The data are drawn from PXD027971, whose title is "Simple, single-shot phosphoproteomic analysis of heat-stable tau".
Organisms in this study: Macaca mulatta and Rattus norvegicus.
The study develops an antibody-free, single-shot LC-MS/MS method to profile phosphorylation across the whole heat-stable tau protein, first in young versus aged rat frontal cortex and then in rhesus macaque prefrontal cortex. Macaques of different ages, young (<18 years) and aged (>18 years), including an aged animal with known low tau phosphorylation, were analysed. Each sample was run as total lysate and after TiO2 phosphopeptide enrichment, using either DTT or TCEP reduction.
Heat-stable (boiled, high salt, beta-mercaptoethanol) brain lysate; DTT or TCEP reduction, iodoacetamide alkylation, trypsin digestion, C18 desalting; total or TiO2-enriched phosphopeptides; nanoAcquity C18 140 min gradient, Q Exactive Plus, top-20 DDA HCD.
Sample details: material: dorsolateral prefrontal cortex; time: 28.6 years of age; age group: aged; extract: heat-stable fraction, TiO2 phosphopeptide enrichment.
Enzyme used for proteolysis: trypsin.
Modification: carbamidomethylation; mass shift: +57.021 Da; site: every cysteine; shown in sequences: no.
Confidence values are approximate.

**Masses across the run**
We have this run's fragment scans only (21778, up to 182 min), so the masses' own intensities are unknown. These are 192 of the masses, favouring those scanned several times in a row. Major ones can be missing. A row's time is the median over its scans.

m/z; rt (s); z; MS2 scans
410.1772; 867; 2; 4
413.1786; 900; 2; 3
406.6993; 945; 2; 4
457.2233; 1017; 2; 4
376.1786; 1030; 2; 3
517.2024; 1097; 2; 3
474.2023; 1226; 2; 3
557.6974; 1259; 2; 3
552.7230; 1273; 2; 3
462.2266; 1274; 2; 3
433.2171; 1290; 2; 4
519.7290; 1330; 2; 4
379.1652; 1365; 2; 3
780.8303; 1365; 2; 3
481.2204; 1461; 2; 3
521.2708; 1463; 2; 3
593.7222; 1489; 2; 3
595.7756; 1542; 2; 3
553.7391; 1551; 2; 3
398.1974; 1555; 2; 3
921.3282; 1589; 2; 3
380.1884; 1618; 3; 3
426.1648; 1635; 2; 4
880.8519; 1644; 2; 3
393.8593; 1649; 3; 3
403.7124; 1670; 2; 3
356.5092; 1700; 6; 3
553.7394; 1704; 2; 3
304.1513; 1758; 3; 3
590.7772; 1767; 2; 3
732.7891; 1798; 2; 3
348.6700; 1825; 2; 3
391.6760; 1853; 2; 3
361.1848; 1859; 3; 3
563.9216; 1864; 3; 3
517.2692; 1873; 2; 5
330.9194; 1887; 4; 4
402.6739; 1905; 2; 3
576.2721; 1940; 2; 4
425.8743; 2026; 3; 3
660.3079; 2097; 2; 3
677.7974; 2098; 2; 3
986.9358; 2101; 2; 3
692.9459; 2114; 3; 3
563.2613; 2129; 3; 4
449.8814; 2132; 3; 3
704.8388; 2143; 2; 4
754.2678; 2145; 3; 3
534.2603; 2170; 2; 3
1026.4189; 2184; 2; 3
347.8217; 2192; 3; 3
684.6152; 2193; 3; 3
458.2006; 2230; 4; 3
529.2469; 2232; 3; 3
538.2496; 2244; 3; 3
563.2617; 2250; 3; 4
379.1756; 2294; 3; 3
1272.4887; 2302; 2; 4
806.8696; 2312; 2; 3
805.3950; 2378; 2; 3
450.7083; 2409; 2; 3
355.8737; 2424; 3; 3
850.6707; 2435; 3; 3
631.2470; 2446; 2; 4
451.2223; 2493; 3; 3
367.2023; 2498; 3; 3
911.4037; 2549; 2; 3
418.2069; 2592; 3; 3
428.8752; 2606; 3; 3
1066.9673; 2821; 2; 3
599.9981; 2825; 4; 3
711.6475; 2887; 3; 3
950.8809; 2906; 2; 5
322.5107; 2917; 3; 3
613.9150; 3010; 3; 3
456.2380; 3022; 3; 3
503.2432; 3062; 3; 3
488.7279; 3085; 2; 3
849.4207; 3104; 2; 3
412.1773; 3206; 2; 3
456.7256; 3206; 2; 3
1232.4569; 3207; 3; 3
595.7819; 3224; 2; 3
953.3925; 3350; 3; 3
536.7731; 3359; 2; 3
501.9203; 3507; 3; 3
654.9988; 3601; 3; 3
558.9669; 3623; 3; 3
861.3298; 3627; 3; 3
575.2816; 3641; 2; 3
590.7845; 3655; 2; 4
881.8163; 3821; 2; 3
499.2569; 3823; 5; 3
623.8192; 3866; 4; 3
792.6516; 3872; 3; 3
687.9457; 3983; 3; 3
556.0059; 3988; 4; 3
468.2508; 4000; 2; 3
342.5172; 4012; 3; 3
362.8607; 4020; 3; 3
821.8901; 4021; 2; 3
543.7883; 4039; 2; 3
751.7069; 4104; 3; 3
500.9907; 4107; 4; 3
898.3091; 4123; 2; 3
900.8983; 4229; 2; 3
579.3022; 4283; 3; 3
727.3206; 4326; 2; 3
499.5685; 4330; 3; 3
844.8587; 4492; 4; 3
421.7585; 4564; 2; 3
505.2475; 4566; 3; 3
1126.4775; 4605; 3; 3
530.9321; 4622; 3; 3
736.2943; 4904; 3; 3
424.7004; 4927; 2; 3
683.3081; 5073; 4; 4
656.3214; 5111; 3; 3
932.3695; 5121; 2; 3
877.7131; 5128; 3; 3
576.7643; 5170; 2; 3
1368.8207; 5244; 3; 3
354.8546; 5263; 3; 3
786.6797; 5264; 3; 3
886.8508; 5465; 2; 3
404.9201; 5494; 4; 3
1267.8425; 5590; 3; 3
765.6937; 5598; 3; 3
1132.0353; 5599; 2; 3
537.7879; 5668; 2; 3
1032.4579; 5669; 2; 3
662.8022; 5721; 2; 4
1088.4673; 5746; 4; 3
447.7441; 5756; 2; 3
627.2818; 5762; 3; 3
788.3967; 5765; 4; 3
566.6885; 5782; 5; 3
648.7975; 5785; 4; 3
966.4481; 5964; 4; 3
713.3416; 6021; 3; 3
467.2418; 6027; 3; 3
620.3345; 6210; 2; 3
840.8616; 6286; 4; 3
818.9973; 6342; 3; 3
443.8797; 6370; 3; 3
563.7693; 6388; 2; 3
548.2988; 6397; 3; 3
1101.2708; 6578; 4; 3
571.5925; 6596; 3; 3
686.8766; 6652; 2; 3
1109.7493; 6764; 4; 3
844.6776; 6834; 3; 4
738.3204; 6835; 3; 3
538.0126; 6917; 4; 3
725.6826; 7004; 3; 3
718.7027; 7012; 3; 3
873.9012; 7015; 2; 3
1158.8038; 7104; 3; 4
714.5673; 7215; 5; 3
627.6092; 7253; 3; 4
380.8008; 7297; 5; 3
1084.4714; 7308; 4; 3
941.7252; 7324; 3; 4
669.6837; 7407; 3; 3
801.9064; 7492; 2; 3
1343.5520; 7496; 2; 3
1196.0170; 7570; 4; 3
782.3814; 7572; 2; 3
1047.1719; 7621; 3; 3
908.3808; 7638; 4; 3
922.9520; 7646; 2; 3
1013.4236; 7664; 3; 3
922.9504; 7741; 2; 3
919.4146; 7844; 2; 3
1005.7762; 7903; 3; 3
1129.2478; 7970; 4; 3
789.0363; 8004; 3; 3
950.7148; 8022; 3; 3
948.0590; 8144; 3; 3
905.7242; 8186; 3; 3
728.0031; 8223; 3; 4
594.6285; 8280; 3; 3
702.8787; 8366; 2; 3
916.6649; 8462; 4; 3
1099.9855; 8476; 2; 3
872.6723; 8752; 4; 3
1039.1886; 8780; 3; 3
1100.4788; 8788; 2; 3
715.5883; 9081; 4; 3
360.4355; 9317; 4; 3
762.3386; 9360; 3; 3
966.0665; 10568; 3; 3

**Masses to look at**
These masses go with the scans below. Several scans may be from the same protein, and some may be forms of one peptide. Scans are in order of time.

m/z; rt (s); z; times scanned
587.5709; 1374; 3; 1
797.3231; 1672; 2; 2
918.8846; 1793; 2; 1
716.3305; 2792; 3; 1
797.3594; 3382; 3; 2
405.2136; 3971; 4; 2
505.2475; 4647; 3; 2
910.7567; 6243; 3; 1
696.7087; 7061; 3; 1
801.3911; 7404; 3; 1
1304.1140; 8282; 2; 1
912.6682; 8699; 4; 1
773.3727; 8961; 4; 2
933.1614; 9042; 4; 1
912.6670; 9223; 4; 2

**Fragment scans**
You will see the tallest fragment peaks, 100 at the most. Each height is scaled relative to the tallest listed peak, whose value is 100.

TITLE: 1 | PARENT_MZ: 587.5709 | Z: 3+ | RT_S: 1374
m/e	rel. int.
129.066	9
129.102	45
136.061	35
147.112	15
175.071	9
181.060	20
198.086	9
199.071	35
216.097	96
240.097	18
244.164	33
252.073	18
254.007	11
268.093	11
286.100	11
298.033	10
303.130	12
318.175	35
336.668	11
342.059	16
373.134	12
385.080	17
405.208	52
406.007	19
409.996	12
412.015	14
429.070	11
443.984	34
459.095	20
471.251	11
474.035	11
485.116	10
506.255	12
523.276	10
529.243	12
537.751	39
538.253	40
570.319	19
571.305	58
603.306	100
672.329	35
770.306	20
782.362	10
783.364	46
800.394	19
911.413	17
What each peak is: y(1) 147.112; y(4) 318.175; y(5) 405.208; y(6) 506.255; y(7) 603.306; y(8) 770.306; b(2) 216.097; b(3) 303.130; y(1)-H2O 129.102; y(8)-H3PO4 672.329; y(8)-H3PO4++ 336.668; y(9)-H3PO4 800.394; y(11)-H3PO4++ 529.243; b(2)-H2O 198.086; b(2)-NH3 199.071; b(3)-NH3 286.100; b(4)-NH3 373.134; internal-SS 175.071
Top candidate: SQSSDTEQQS[+79.9663]PTSGGGK, probability 99%
Protein: Eukaryotic translation initiation factor 4B (EIF4B, I0FPS4)

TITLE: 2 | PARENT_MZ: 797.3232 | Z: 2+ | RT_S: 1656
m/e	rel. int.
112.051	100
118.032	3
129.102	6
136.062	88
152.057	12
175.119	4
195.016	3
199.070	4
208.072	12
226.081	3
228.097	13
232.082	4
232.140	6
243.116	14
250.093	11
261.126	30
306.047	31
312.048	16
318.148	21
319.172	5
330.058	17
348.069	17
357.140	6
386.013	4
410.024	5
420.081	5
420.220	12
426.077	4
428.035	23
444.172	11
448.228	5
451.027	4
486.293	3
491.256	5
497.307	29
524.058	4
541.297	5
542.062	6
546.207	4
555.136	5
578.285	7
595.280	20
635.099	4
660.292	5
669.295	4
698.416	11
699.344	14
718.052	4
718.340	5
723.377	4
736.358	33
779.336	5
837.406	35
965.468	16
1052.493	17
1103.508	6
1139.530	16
What each peak is: y(1) 175.119; y(2) 232.140; y(3) 319.172; y(4) 420.220; y(5) 491.256; y(6) 578.285; y(8) 736.358; y(9) 837.406; y(10) 965.468; y(11) 1052.493; y(12) 1139.530; y(8)-H2O 718.340; y(14)-H3PO4++ 669.295; b(3)-H3PO4 228.097; b(4)-H3PO4 357.140; b(5)-H3PO4 444.172
Top candidate: TGS[+79.9663]ESSQTGTSATSGR, probability 85%; alternatively T[+79.9663]GSESSQTGTSATSGR, probability 15%
The site of the modification is ambiguous.
Protein: Eukaryotic translation initiation factor 4B (EIF4B, I0FPS4)

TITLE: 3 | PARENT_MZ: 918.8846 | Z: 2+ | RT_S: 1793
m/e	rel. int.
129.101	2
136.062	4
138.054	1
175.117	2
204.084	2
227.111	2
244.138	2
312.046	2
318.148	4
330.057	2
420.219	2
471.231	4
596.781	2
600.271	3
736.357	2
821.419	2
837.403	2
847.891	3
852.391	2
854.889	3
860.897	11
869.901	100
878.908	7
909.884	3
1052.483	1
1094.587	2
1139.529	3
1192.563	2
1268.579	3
Relative to scan 2, the neutral mass is about 243.12 Da heavier. Shared peaks include scan 2's y(1), y(4), y(8), y(9), y(11) and y(12).
What each peak is: y(1) 175.117; y(4) 420.219; y(8) 736.357; y(9) 837.403; y(11) 1052.483; y(12) 1139.529; y(13) 1268.579; b(2) 244.138; b(2)-NH3 227.111; b(5)-H3PO4 471.231; b(6)-H3PO4 600.271; precursor-H3PO4++ 869.901; precursor-H2O++ 909.884
Top candidate: SRTGS[+79.9663]ESSQTGTSATSGR, probability 55%; alternatively SRT[+79.9663]GSESSQTGTSATSGR, probability 30%
The site of the modification is ambiguous.
Protein: Eukaryotic translation initiation factor 4B (EIF4B, I0FPS4)

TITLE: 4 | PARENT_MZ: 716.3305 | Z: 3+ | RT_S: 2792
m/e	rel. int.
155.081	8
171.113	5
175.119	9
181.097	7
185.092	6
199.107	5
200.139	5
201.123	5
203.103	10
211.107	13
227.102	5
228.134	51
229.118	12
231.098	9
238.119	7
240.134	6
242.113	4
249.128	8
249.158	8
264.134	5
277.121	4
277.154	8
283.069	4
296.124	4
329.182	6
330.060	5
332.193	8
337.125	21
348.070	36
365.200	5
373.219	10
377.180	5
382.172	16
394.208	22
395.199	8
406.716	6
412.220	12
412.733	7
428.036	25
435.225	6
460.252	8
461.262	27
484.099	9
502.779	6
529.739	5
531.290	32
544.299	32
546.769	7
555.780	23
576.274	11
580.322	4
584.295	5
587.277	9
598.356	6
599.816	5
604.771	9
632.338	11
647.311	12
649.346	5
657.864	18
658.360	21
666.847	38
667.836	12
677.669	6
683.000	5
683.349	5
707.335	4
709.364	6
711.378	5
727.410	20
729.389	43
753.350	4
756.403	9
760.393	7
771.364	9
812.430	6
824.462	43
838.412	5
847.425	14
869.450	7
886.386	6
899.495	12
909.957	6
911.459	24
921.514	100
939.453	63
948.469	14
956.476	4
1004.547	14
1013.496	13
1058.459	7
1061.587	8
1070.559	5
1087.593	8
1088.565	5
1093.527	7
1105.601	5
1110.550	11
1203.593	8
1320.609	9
What each peak is: y(1) 175.119; y(3) 373.219; y(5) 531.290; y(6) 632.338; y(7) 729.389; y(7)++ 365.200; y(12)++ 604.771; b(2) 231.098; b(5) 587.277; b(7) 771.364; b(9) 939.453; b(11) 1093.527; y(7)-H2O 711.378; y(8)-H3PO4 812.430; y(8)-H3PO4++ 406.716; y(9)-H3PO4 869.450; y(9)-H3PO4++ 435.225; y(10)-H3PO4 956.476; y(11)-H3PO4 1013.496; y(12)-H3PO4 1110.550; y(12)-H3PO4++ 555.780; y(15)-H3PO4++ 683.349; y(19)-H3PO4++ 909.957; b(7)-H2O 753.350; b(7)-H2O++ 377.180; b(14)-H3PO4 1320.609; a(2) 203.103; a(9) 911.459; internal-PGS 242.113
Top candidate: TEEARPSPAPGSGT[+79.9663]PTGTPTR, probability 98%
Protein: Septin-1 (TBC1D10B, F6SZC3)

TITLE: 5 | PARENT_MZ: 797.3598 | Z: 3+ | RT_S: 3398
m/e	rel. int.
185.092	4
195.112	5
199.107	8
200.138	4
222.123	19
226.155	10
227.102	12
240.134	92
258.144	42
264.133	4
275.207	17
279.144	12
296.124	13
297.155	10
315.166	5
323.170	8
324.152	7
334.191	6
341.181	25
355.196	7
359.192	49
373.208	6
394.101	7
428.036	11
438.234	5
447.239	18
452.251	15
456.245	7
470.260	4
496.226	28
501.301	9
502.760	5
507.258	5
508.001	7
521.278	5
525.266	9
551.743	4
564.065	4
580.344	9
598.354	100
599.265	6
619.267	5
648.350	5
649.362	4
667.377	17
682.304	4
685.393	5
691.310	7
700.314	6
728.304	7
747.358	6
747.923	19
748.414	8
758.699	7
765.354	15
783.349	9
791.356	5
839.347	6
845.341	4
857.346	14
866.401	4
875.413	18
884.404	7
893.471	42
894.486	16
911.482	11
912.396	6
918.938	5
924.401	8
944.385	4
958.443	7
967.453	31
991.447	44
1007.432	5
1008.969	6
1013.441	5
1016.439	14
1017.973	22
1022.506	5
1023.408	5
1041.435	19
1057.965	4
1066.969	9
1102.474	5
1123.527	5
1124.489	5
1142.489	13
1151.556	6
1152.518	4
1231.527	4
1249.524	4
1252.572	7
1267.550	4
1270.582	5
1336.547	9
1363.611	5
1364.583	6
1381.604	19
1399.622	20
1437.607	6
What each peak is: none made
Top candidate: unknown

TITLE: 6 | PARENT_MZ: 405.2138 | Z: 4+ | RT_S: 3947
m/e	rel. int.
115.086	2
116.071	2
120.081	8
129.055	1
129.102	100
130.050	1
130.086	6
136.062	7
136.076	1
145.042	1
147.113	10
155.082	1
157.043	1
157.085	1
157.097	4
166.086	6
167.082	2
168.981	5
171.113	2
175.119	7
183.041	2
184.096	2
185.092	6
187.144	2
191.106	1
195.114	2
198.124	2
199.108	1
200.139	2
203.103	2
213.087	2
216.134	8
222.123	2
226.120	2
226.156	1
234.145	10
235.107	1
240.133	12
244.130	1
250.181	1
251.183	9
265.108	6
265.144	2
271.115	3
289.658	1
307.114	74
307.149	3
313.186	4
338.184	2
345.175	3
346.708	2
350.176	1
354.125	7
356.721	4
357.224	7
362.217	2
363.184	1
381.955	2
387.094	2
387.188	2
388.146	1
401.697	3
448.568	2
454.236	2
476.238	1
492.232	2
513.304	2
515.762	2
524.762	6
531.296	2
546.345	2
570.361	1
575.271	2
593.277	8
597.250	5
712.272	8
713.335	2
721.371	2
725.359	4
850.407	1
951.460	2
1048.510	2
What each peak is: y(1) 147.113; y(2) 234.145; y(3) 363.184; y(4) 492.232; y(5) 593.277; y(6) 721.371; y(7) 850.407; y(8) 951.460; y(8)++ 476.238; y(9) 1048.510; y(9)++ 524.762; y(9)+++ 350.176; y(12)+++ 454.236; y(1)-H2O 129.102; y(1)-NH3 130.086; y(2)-H2O 216.134; y(3)-H2O 345.175; y(5)-H2O 575.271; y(9)-H2O++ 515.762; b(2)-H2O 240.133
Top candidate: EKPSKPTEKTEESK, probability 99%
Protein: Calpastatin (CAST, A0A1D5QBH0)

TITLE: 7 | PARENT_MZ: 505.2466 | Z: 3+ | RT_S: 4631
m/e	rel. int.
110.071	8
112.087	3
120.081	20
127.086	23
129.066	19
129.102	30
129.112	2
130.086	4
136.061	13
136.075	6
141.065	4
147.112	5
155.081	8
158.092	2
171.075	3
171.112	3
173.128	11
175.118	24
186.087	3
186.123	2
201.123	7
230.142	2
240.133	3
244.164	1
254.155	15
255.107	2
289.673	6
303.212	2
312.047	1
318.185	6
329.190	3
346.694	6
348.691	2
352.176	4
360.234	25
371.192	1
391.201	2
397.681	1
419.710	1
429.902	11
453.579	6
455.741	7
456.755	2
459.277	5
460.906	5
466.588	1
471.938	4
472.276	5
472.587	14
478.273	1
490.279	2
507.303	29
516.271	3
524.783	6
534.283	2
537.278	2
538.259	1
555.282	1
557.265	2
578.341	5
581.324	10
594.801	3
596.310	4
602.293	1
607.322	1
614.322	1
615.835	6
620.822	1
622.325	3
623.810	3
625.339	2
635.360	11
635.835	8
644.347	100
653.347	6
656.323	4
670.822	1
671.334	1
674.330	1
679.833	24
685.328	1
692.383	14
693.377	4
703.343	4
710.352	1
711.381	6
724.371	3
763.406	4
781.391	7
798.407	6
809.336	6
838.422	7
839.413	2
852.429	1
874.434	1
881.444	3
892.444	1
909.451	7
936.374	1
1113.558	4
What each peak is: y(1) 175.118; y(2) 303.212; y(3) 360.234; y(4) 507.303; y(4)++ 254.155; y(5) 578.341; y(5)++ 289.673; y(6) 635.360; y(6)++ 318.185; y(7) 692.383; y(7)++ 346.694; y(10)++ 524.783; y(11)++ 581.324; b(2) 129.066; b(3) 186.087; y(4)-NH3 490.279; y(10)-NH3++ 516.271; y(12)-H3PO4++ 615.835; y(13)-H3PO4++ 644.347; b(4)-H3PO4 255.107; b(8)-H3PO4 724.371; b(9)-H3PO4 781.391; b(9)-H3PO4++ 391.201; b(10)-H3PO4 838.422; b(10)-H3PO4++ 419.710; b(11)-H3PO4 909.451; a(3) 158.092; precursor-H3PO4+++ 472.587; internal-GK 186.123; immonium R-NH3 112.087; immonium F 120.081; immonium R 129.112
Top candidate: GAGS[+79.9663]IREAGGAFGKR, probability 99%
Protein: ATPase inhibitor, mitochondrial (ATP5IF1, F6ZXX7)

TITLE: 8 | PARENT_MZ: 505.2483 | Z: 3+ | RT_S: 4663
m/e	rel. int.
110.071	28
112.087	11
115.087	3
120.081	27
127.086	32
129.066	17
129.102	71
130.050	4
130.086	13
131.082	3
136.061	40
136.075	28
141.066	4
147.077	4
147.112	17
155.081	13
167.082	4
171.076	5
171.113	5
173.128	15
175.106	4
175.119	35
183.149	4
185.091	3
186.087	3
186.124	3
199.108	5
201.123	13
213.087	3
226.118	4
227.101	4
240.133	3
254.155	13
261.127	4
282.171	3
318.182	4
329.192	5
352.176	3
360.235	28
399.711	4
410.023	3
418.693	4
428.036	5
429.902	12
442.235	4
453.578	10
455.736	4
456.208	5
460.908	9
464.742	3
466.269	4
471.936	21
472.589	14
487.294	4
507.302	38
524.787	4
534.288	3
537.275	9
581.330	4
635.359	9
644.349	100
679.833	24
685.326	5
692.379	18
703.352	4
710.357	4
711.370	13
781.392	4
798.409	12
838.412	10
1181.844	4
Same precursor as scan 7. Recurring here: scan 7's y(3), y(4), y(4)++, y(6), y(6)++, y(7), y(10)++ and y(11)++.
What each peak is: y(1) 175.119; y(3) 360.235; y(4) 507.302; y(4)++ 254.155; y(6) 635.359; y(6)++ 318.182; y(7) 692.379; y(10)++ 524.787; y(11)++ 581.330; b(2) 129.066; b(3) 186.087; y(13)-H3PO4++ 644.349; b(9)-H3PO4 781.392; b(10)-H3PO4 838.412; precursor-H3PO4+++ 472.589; immonium R-NH3 112.087; immonium F 120.081
Top candidate: GAGS[+79.9663]IREAGGAFGKR, probability 99%
Protein: ATPase inhibitor, mitochondrial (ATP5IF1, F6ZXX7)

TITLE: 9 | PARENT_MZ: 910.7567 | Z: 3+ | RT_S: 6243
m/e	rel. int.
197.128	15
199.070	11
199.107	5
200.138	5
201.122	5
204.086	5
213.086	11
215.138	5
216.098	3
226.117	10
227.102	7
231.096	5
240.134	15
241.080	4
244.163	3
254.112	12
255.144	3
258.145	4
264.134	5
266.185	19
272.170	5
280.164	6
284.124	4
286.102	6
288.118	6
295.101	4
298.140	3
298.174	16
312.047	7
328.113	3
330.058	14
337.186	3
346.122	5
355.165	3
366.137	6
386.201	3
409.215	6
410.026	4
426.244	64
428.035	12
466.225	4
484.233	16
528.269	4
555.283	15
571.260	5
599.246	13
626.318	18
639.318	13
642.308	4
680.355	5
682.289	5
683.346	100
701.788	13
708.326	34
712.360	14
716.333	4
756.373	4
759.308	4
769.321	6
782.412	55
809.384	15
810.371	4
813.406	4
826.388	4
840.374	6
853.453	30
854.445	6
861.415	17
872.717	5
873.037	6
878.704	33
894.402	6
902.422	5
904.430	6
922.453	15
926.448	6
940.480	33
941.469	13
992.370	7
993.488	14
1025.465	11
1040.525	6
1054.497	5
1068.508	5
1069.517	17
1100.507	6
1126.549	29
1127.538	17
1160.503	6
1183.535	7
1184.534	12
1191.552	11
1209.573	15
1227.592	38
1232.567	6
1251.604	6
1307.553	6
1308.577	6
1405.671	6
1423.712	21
What each peak is: y(2) 272.170; y(4) 426.244; y(5) 555.283; y(6) 626.318; y(7) 683.346; y(8) 782.412; y(9) 853.453; y(10) 940.480; y(11) 1069.517; y(12) 1126.549; y(13) 1227.592; y(15) 1423.712; y(15)++ 712.360; b(13) 1307.553; y(2)-NH3 255.144; y(4)-NH3 409.215; y(22)-NH3++ 1068.508; b(8)-H3PO4 708.326; b(9)-H3PO4 809.384; b(10)-H3PO4 922.453; b(11)-H3PO4 993.488; b(12)-H2O 1160.503; b(13)-H3PO4 1209.573; b(15)-H3PO4 1405.671; internal-PV 197.128; internal-PE-CO 199.107; internal-VT 201.122; internal-TL 215.138; internal-PE 227.102; internal-VTG-H2O 240.134; internal-VTG 258.145; internal-PVT-H2O 280.164; internal-EPG 284.124; internal-ASE 288.118; internal-AEP 298.140; internal-PVT 298.174
Top candidate: GGQAS[+79.9663]PEVTLASEPVTGESAVGAEPGPR, probability 95%
Protein: Nestin (NES, A0A1D5Q2E6)

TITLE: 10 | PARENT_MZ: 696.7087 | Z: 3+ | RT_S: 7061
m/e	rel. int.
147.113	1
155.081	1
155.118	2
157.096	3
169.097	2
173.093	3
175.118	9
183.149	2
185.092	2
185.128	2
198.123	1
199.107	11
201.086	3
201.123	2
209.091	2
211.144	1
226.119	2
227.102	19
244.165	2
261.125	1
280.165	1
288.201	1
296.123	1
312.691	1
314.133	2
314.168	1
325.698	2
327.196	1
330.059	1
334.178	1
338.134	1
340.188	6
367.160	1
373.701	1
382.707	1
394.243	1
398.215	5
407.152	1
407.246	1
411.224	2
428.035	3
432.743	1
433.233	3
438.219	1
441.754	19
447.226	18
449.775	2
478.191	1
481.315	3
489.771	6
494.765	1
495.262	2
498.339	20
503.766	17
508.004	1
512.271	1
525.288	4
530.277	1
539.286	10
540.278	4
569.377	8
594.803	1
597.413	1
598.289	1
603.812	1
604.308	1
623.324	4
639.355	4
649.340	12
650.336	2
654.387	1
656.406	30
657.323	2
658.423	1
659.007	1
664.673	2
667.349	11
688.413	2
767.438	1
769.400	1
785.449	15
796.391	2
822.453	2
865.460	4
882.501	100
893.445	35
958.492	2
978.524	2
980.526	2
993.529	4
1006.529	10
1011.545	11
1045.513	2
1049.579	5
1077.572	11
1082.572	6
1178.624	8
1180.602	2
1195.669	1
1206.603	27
What each peak is: y(1) 175.118; y(2) 288.201; y(4) 498.339; y(5) 569.377; y(6) 656.406; y(7) 785.449; y(8) 882.501; y(8)++ 441.754; y(9) 1011.545; y(10) 1082.572; y(11) 1195.669; b(2) 185.092; b(4) 398.215; b(5) 495.262; b(7) 667.349; b(7)++ 334.178; b(8)++ 382.707; b(9) 893.445; b(9)++ 447.226; b(10) 1006.529; b(10)++ 503.766; b(11) 1077.572; b(11)++ 539.286; b(12) 1206.603; b(12)++ 603.812; y(4)-NH3 481.315; y(7)-H2O 767.438; y(9)-H2O 993.529; b(7)-H2O 649.340; b(8)-H2O++ 373.701; b(9)-H2O++ 438.219; b(10)-H2O++ 494.765; b(11)-H2O++ 530.277; b(12)-H2O++ 594.803; a(2) 157.096; a(7) 639.355; internal-AT-H2O 155.081; internal-PA 169.097; internal-AT 173.093; internal-PI-CO 183.149; internal-LA 185.128; internal-TP 199.107; internal-AE 201.086; internal-PE-H2O 209.091; internal-PI 211.144; internal-PE 227.102; internal-PES-H2O 296.123; internal-PES 314.133; internal-ELA 314.168; internal-PEL 340.188; internal-PELA 411.224; b(12)++ isotope 604.308
Top candidate: PSGRPATPELAEPESAPILR, probability 99%
Protein: CRACD like (CRACDL, A0A1D5Q703)

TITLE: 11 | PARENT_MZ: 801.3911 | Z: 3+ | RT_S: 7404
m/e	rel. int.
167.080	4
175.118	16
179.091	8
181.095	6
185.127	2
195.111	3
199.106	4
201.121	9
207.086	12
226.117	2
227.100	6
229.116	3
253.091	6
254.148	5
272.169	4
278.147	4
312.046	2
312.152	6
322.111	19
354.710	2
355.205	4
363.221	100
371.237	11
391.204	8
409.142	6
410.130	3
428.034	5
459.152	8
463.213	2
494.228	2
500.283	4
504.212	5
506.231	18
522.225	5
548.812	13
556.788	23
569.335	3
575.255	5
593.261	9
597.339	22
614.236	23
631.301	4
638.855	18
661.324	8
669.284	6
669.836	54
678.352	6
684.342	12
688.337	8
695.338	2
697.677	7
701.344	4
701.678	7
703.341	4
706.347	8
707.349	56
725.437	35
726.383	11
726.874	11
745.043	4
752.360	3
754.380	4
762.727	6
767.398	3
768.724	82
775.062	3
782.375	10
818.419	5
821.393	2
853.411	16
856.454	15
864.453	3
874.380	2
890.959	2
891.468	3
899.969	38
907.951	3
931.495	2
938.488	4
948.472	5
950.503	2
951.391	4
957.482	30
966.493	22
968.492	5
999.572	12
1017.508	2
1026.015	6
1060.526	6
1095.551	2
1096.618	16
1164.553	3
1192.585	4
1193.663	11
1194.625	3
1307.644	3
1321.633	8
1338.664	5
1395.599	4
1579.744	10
What each peak is: y(1) 175.118; y(3) 371.237; y(6) 725.437; y(6)++ 363.221; y(10)++ 556.788; y(12) 1338.664; y(12)++ 669.836; y(13)++ 726.383; y(15)++ 856.454; y(16)++ 899.969; y(17)++ 957.482; y(18)++ 1026.015; y(18)+++ 684.342; b(2) 185.127; b(8) 951.391; y(6)-NH3++ 354.710; y(8)-H2O 950.503; y(10)-NH3 1095.551; y(12)-NH3 1321.633; y(12)-NH3++ 661.324; y(16)-H2O++ 890.959; y(17)-H2O++ 948.472; y(19)-H3PO4++ 1060.526; b(3)-H3PO4 254.148; b(4)-H3PO4 391.204; b(5)-H3PO4 506.231; b(6)-H3PO4 593.261; b(7)-H3PO4 706.347; b(8)-H3PO4 853.411; b(9)-H3PO4 966.493; b(11)-H3PO4 1192.585; precursor-H3PO4+++ 768.724; internal-PT-H2O 181.095; internal-PT 199.106; internal-SI 201.121; internal-PE 227.100; internal-HD 253.091; internal-PTR 355.205; internal-DSIF 463.213; internal-PESGQD 614.236; y(16)-H2O++ isotope 891.468
Top candidate: ALS[+79.9663]HDSIFIPESGQDPTRPVR, probability 99%
Protein: CRACD like (CRACDL, A0A1D5Q703)

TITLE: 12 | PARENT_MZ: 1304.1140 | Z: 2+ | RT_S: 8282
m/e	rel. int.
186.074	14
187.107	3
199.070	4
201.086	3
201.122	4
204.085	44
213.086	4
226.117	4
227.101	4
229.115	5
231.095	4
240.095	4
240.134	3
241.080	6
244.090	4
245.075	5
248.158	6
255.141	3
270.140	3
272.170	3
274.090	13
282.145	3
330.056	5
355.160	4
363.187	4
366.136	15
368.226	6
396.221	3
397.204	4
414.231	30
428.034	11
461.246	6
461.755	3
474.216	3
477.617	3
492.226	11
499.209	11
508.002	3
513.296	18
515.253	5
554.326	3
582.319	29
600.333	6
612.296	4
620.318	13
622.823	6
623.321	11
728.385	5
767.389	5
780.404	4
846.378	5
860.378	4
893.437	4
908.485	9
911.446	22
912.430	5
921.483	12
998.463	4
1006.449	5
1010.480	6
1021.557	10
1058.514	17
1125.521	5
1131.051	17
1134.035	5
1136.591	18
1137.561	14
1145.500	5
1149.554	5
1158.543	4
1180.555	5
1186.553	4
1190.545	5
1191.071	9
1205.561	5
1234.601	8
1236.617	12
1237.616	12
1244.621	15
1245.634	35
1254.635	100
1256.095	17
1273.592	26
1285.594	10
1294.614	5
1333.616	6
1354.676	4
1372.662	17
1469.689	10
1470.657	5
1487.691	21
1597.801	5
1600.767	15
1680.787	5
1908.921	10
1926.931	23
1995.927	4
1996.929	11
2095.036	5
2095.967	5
What each peak is: y(2) 248.158; y(3) 363.187; y(4) 492.226; y(5) 620.318; y(6) 767.389; y(8) 911.446; y(9) 1058.514; y(10) 1186.553; y(11) 1273.592; y(12) 1372.662; y(13) 1487.691; y(14) 1600.767; y(17) 1926.931; b(4) 414.231; b(5) 513.296; b(9) 1006.449; b(12) 1333.616; y(4)-H2O 474.216; y(8)-H2O 893.437; y(13)-H2O 1469.689; y(13)-NH3 1470.657; y(17)-H2O 1908.921; y(18)-H3PO4 1995.927; y(18)-H3PO4++ 998.463; y(19)-H3PO4 2095.036; y(20)-H2O++ 1145.500; y(21)-H3PO4++ 1134.035; b(4)-H2O 396.221; b(4)-NH3 397.204; b(6)-H3PO4 582.319; b(8)-H2O 860.378; b(9)-H3PO4 908.485; b(10)-H3PO4 1021.557; b(11)-H3PO4 1136.591; b(15)-H3PO4 1597.801; b(21)-H3PO4++ 1131.051; precursor-H3PO4++ 1254.635; precursor-H2O++ 1294.614; internal-VS 187.107; internal-ID-CO 201.122; internal-ID 229.115; internal-ED 245.075; y(18)-H3PO4 isotope 1996.929
Top candidate: KLGDVS[+79.9663]PTQIDVSQFGSFKEDTK with an M+1 precursor, probability 90%
Protein: Microtubule-associated protein 1B (EGK_16567, G7MU92)

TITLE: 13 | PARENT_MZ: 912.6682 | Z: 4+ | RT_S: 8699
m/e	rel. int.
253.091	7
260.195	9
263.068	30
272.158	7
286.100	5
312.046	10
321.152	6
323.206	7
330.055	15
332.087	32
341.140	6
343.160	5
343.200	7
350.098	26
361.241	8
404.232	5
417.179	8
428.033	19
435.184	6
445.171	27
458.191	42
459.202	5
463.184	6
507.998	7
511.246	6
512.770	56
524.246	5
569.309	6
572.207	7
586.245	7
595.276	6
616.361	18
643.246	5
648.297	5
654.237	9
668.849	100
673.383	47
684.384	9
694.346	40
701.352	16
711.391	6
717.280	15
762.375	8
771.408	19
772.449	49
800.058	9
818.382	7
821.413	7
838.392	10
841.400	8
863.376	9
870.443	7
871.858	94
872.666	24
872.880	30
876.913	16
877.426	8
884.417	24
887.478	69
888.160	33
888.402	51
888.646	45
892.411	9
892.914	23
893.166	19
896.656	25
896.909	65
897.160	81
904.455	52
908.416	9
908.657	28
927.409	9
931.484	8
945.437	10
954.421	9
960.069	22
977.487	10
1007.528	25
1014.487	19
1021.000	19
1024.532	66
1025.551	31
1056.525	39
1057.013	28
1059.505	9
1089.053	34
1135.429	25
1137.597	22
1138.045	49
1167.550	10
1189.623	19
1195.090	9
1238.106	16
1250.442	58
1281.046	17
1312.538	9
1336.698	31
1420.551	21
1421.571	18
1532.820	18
What each peak is: y(2) 260.195; y(3) 361.241; y(6) 616.361; y(7) 673.383; y(8) 772.449; y(9) 887.478; y(10) 1024.532; y(10)++ 512.770; y(11)++ 569.309; y(17)++ 904.455; y(22)+++ 800.058; y(23)+++ 838.392; b(4) 458.191; b(6) 586.245; b(11) 1135.429; b(12) 1250.442; b(13)++ 654.237; b(14) 1420.551; b(24)++ 1312.538; y(9)-NH3 870.443; y(19)-H2O++ 1057.013; b(17)-H3PO4++ 871.858; precursor-H3PO4++++ 888.160; precursor-CH4SO++++ 896.656; precursor-CH4SO++++ isotope 896.909; precursor-CH4SO++++ 2nd isotope 897.160
Top candidate: RGEDAGMSSEDDGLPRS[+79.9663]PPEM[+15.9949]SLLHDVGPGTTIK, probability 90%
Protein: CRACD like (CRACDL, A0A1D5Q703)

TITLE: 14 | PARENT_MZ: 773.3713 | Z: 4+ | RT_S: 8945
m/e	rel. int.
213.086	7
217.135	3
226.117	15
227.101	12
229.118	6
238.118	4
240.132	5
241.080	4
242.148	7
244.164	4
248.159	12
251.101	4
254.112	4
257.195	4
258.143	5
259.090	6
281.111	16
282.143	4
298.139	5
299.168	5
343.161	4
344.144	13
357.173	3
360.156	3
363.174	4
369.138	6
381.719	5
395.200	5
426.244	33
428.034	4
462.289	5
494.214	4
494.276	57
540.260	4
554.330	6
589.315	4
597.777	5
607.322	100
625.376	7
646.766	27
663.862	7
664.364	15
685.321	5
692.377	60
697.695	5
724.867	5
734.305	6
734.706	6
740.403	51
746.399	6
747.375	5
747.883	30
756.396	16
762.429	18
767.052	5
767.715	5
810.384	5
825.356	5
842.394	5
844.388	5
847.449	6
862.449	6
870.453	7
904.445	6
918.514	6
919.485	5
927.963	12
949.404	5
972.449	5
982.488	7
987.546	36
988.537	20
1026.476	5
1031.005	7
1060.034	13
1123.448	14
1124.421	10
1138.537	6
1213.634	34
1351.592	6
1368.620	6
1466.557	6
What each peak is: y(4) 426.244; y(5) 554.330; y(6) 625.376; y(7) 762.429; y(7)++ 381.719; y(9) 987.546; y(9)++ 494.276; y(11) 1213.634; y(11)++ 607.322; y(12)++ 663.862; y(13)++ 692.377; y(14)++ 756.396; y(16)++ 870.453; y(17)++ 927.963; b(10) 1123.448; b(13) 1466.557; y(14)-NH3++ 747.883; b(3)-H3PO4 254.112; b(11)-H3PO4 1138.537; b(13)-H3PO4 1368.620; internal-PQ 226.117; internal-PE 227.101; internal-LD 229.118; internal-LQ 242.148; internal-LQG 299.168; internal-LDD 344.144; internal-DLQ 357.173; internal-PQH 363.174
Top candidate: SS[+79.9663]PAWRSEAALDDLQGLPEPQHAKPGPR, probability 45%; alternatively SSPAWRS[+79.9663]EAALDDLQGLPEPQHAKPGPR, probability 30%; alternatively S[+79.9663]SPAWRSEAALDDLQGLPEPQHAKPGPR, probability 10%
The site of the modification is ambiguous.
Protein: CRACD like (CRACDL, A0A1D5Q703)

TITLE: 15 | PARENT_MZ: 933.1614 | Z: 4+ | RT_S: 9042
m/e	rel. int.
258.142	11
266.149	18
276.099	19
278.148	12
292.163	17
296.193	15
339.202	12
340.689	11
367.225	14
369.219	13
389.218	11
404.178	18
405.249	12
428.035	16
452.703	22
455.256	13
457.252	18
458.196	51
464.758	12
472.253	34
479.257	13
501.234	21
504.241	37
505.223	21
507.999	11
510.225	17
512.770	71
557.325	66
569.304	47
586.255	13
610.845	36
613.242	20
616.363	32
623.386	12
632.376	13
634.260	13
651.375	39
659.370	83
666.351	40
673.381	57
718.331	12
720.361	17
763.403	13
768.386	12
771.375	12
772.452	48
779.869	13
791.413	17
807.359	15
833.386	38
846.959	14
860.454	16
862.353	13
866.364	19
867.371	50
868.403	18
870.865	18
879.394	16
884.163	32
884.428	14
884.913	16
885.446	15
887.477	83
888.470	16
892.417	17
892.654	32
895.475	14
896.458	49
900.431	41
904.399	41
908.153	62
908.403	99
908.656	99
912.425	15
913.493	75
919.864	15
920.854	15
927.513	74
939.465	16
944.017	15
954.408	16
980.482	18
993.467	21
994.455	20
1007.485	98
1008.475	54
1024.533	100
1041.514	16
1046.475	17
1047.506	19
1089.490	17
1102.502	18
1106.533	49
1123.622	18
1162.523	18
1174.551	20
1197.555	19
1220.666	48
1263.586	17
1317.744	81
What each peak is: y(6) 616.363; y(7) 673.381; y(8) 772.452; y(9) 887.477; y(10) 1024.533; y(10)++ 512.770; y(11)++ 569.304; y(17)++ 896.458; y(20)++ 1106.533; b(4) 458.196; b(6) 586.255; precursor-H3PO4++++ 908.153; internal-AGM[+15.9949] 276.099; internal-LLHD 479.257; precursor-H3PO4++++ isotope 908.403; precursor-H3PO4++++ 2nd isotope 908.656
Top candidate: RGEDAGM[+15.9949]S[+79.9663]SEDDGLPRS[+79.9663]PPEMSLLHDVGPGTTIK with an M+2 precursor, probability 40%; alternatively RGEDAGM[+15.9949]SS[+79.9663]EDDGLPRS[+79.9663]PPEMSLLHDVGPGTTIK with an M+2 precursor, probability 30%; alternatively RGEDAGM[+15.9949]S[+79.9663]S[+79.9663]EDDGLPRSPPEMSLLHDVGPGTTIK with an M+2 precursor, probability 10%
The site of the modification is ambiguous.
Protein: CRACD like (CRACDL, A0A1D5Q703), if the peptide is right

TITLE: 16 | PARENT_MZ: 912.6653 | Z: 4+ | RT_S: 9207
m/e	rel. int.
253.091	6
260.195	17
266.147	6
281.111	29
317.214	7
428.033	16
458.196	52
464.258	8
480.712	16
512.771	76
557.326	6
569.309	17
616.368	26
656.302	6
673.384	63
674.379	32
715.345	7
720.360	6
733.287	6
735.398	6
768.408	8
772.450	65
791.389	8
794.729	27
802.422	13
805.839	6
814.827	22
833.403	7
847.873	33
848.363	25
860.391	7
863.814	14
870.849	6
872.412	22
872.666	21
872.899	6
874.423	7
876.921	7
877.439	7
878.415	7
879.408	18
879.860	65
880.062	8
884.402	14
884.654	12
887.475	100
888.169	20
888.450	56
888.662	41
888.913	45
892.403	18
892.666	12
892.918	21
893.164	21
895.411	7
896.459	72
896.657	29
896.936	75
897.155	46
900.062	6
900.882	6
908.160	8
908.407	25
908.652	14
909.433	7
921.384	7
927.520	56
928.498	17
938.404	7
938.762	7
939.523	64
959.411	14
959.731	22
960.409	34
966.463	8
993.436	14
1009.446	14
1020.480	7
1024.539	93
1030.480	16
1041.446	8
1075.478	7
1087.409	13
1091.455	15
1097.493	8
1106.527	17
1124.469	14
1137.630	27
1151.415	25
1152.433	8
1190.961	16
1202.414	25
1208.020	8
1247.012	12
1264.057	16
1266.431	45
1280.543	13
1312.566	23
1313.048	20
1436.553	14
The same precursor as scan 13, but 8 min later. A modification may sit on another residue here, which would move the fragments between the two sites. Recurring here: that scan's y(2), y(6), y(7), y(8), y(9), y(10), y(10)++ and y(11)++.
What each peak is: y(2) 260.195; y(6) 616.368; y(7) 673.384; y(8) 772.450; y(9) 887.475; y(10) 1024.539; y(10)++ 512.771; y(11) 1137.630; y(11)++ 569.309; y(17)++ 896.459; y(20)++ 1106.527; y(22)+++ 794.729; b(4) 458.196; b(7) 733.287; b(11) 1151.415; b(12) 1266.431; b(14) 1436.553; b(24)++ 1312.566; b(26)+++ 959.411; b(17)-H3PO4++ 879.860; b(20)-H3PO4++ 1041.446; b(22)-NH3++ 1190.961; b(23)-H2O++ 1247.012; precursor-H3PO4++++ 888.169; precursor-CH4SO++++ 896.657; precursor-H2O++++ 908.160; precursor-NH3++++ 908.407; internal-HD 253.091; precursor-NH3++++ isotope 908.652
Top candidate: RGEDAGM[+15.9949]SSEDDGLPRS[+79.9663]PPEMSLLHDVGPGTTIK, probability 90%
Protein: CRACD like (CRACDL, A0A1D5Q703)

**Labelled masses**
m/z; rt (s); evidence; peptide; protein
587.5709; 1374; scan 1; SQSSDTEQQS[+79.9663]PTSGGGK; EIF4B
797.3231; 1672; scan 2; TGS[+79.9663]ESSQTGTSATSGR (site uncertain); EIF4B
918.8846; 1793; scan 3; SRTGS[+79.9663]ESSQTGTSATSGR (site uncertain); EIF4B
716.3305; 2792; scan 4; TEEARPSPAPGSGT[+79.9663]PTGTPTR; TBC1D10B
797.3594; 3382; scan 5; unknown; -
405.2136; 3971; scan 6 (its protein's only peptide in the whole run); EKPSKPTEKTEESK; CAST (rests on one peptide)
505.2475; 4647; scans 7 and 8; GAGS[+79.9663]IREAGGAFGKR; ATP5IF1
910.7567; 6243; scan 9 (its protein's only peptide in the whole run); GGQAS[+79.9663]PEVTLASEPVTGESAVGAEPGPR; NES (rests on one peptide)
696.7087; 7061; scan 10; PSGRPATPELAEPESAPILR; CRACDL
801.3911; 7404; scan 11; ALS[+79.9663]HDSIFIPESGQDPTRPVR; CRACDL
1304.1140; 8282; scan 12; KLGDVS[+79.9663]PTQIDVSQFGSFKEDTK with an M+1 precursor; Microtubule-associated protein 1B (G7MU92)
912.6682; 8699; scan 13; RGEDAGMSSEDDGLPRS[+79.9663]PPEM[+15.9949]SLLHDVGPGTTIK; CRACDL
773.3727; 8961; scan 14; SS[+79.9663]PAWRSEAALDDLQGLPEPQHAKPGPR (site uncertain); CRACDL
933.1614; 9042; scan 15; RGEDAGM[+15.9949]S[+79.9663]SEDDGLPRS[+79.9663]PPEMSLLHDVGPGTTIK with an M+2 precursor (only a guess); CRACDL, if the peptide is right
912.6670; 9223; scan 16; RGEDAGM[+15.9949]SSEDDGLPRS[+79.9663]PPEMSLLHDVGPGTTIK; CRACDL

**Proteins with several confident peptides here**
- Scans 1, 2 and 3: 3 peptides of Eukaryotic translation initiation factor 4B (EIF4B, I0FPS4). These scans cover residues 414-431 and 496-512 of its 612 residues.
- Scans 10, 11, 13, 14 and 16: 4 peptides of CRACD like (CRACDL, A0A1D5Q703). These scans cover residues 118-138, 175-208, 360-379 and 702-729 of its 1055 residues. Scan 15 may belong here too.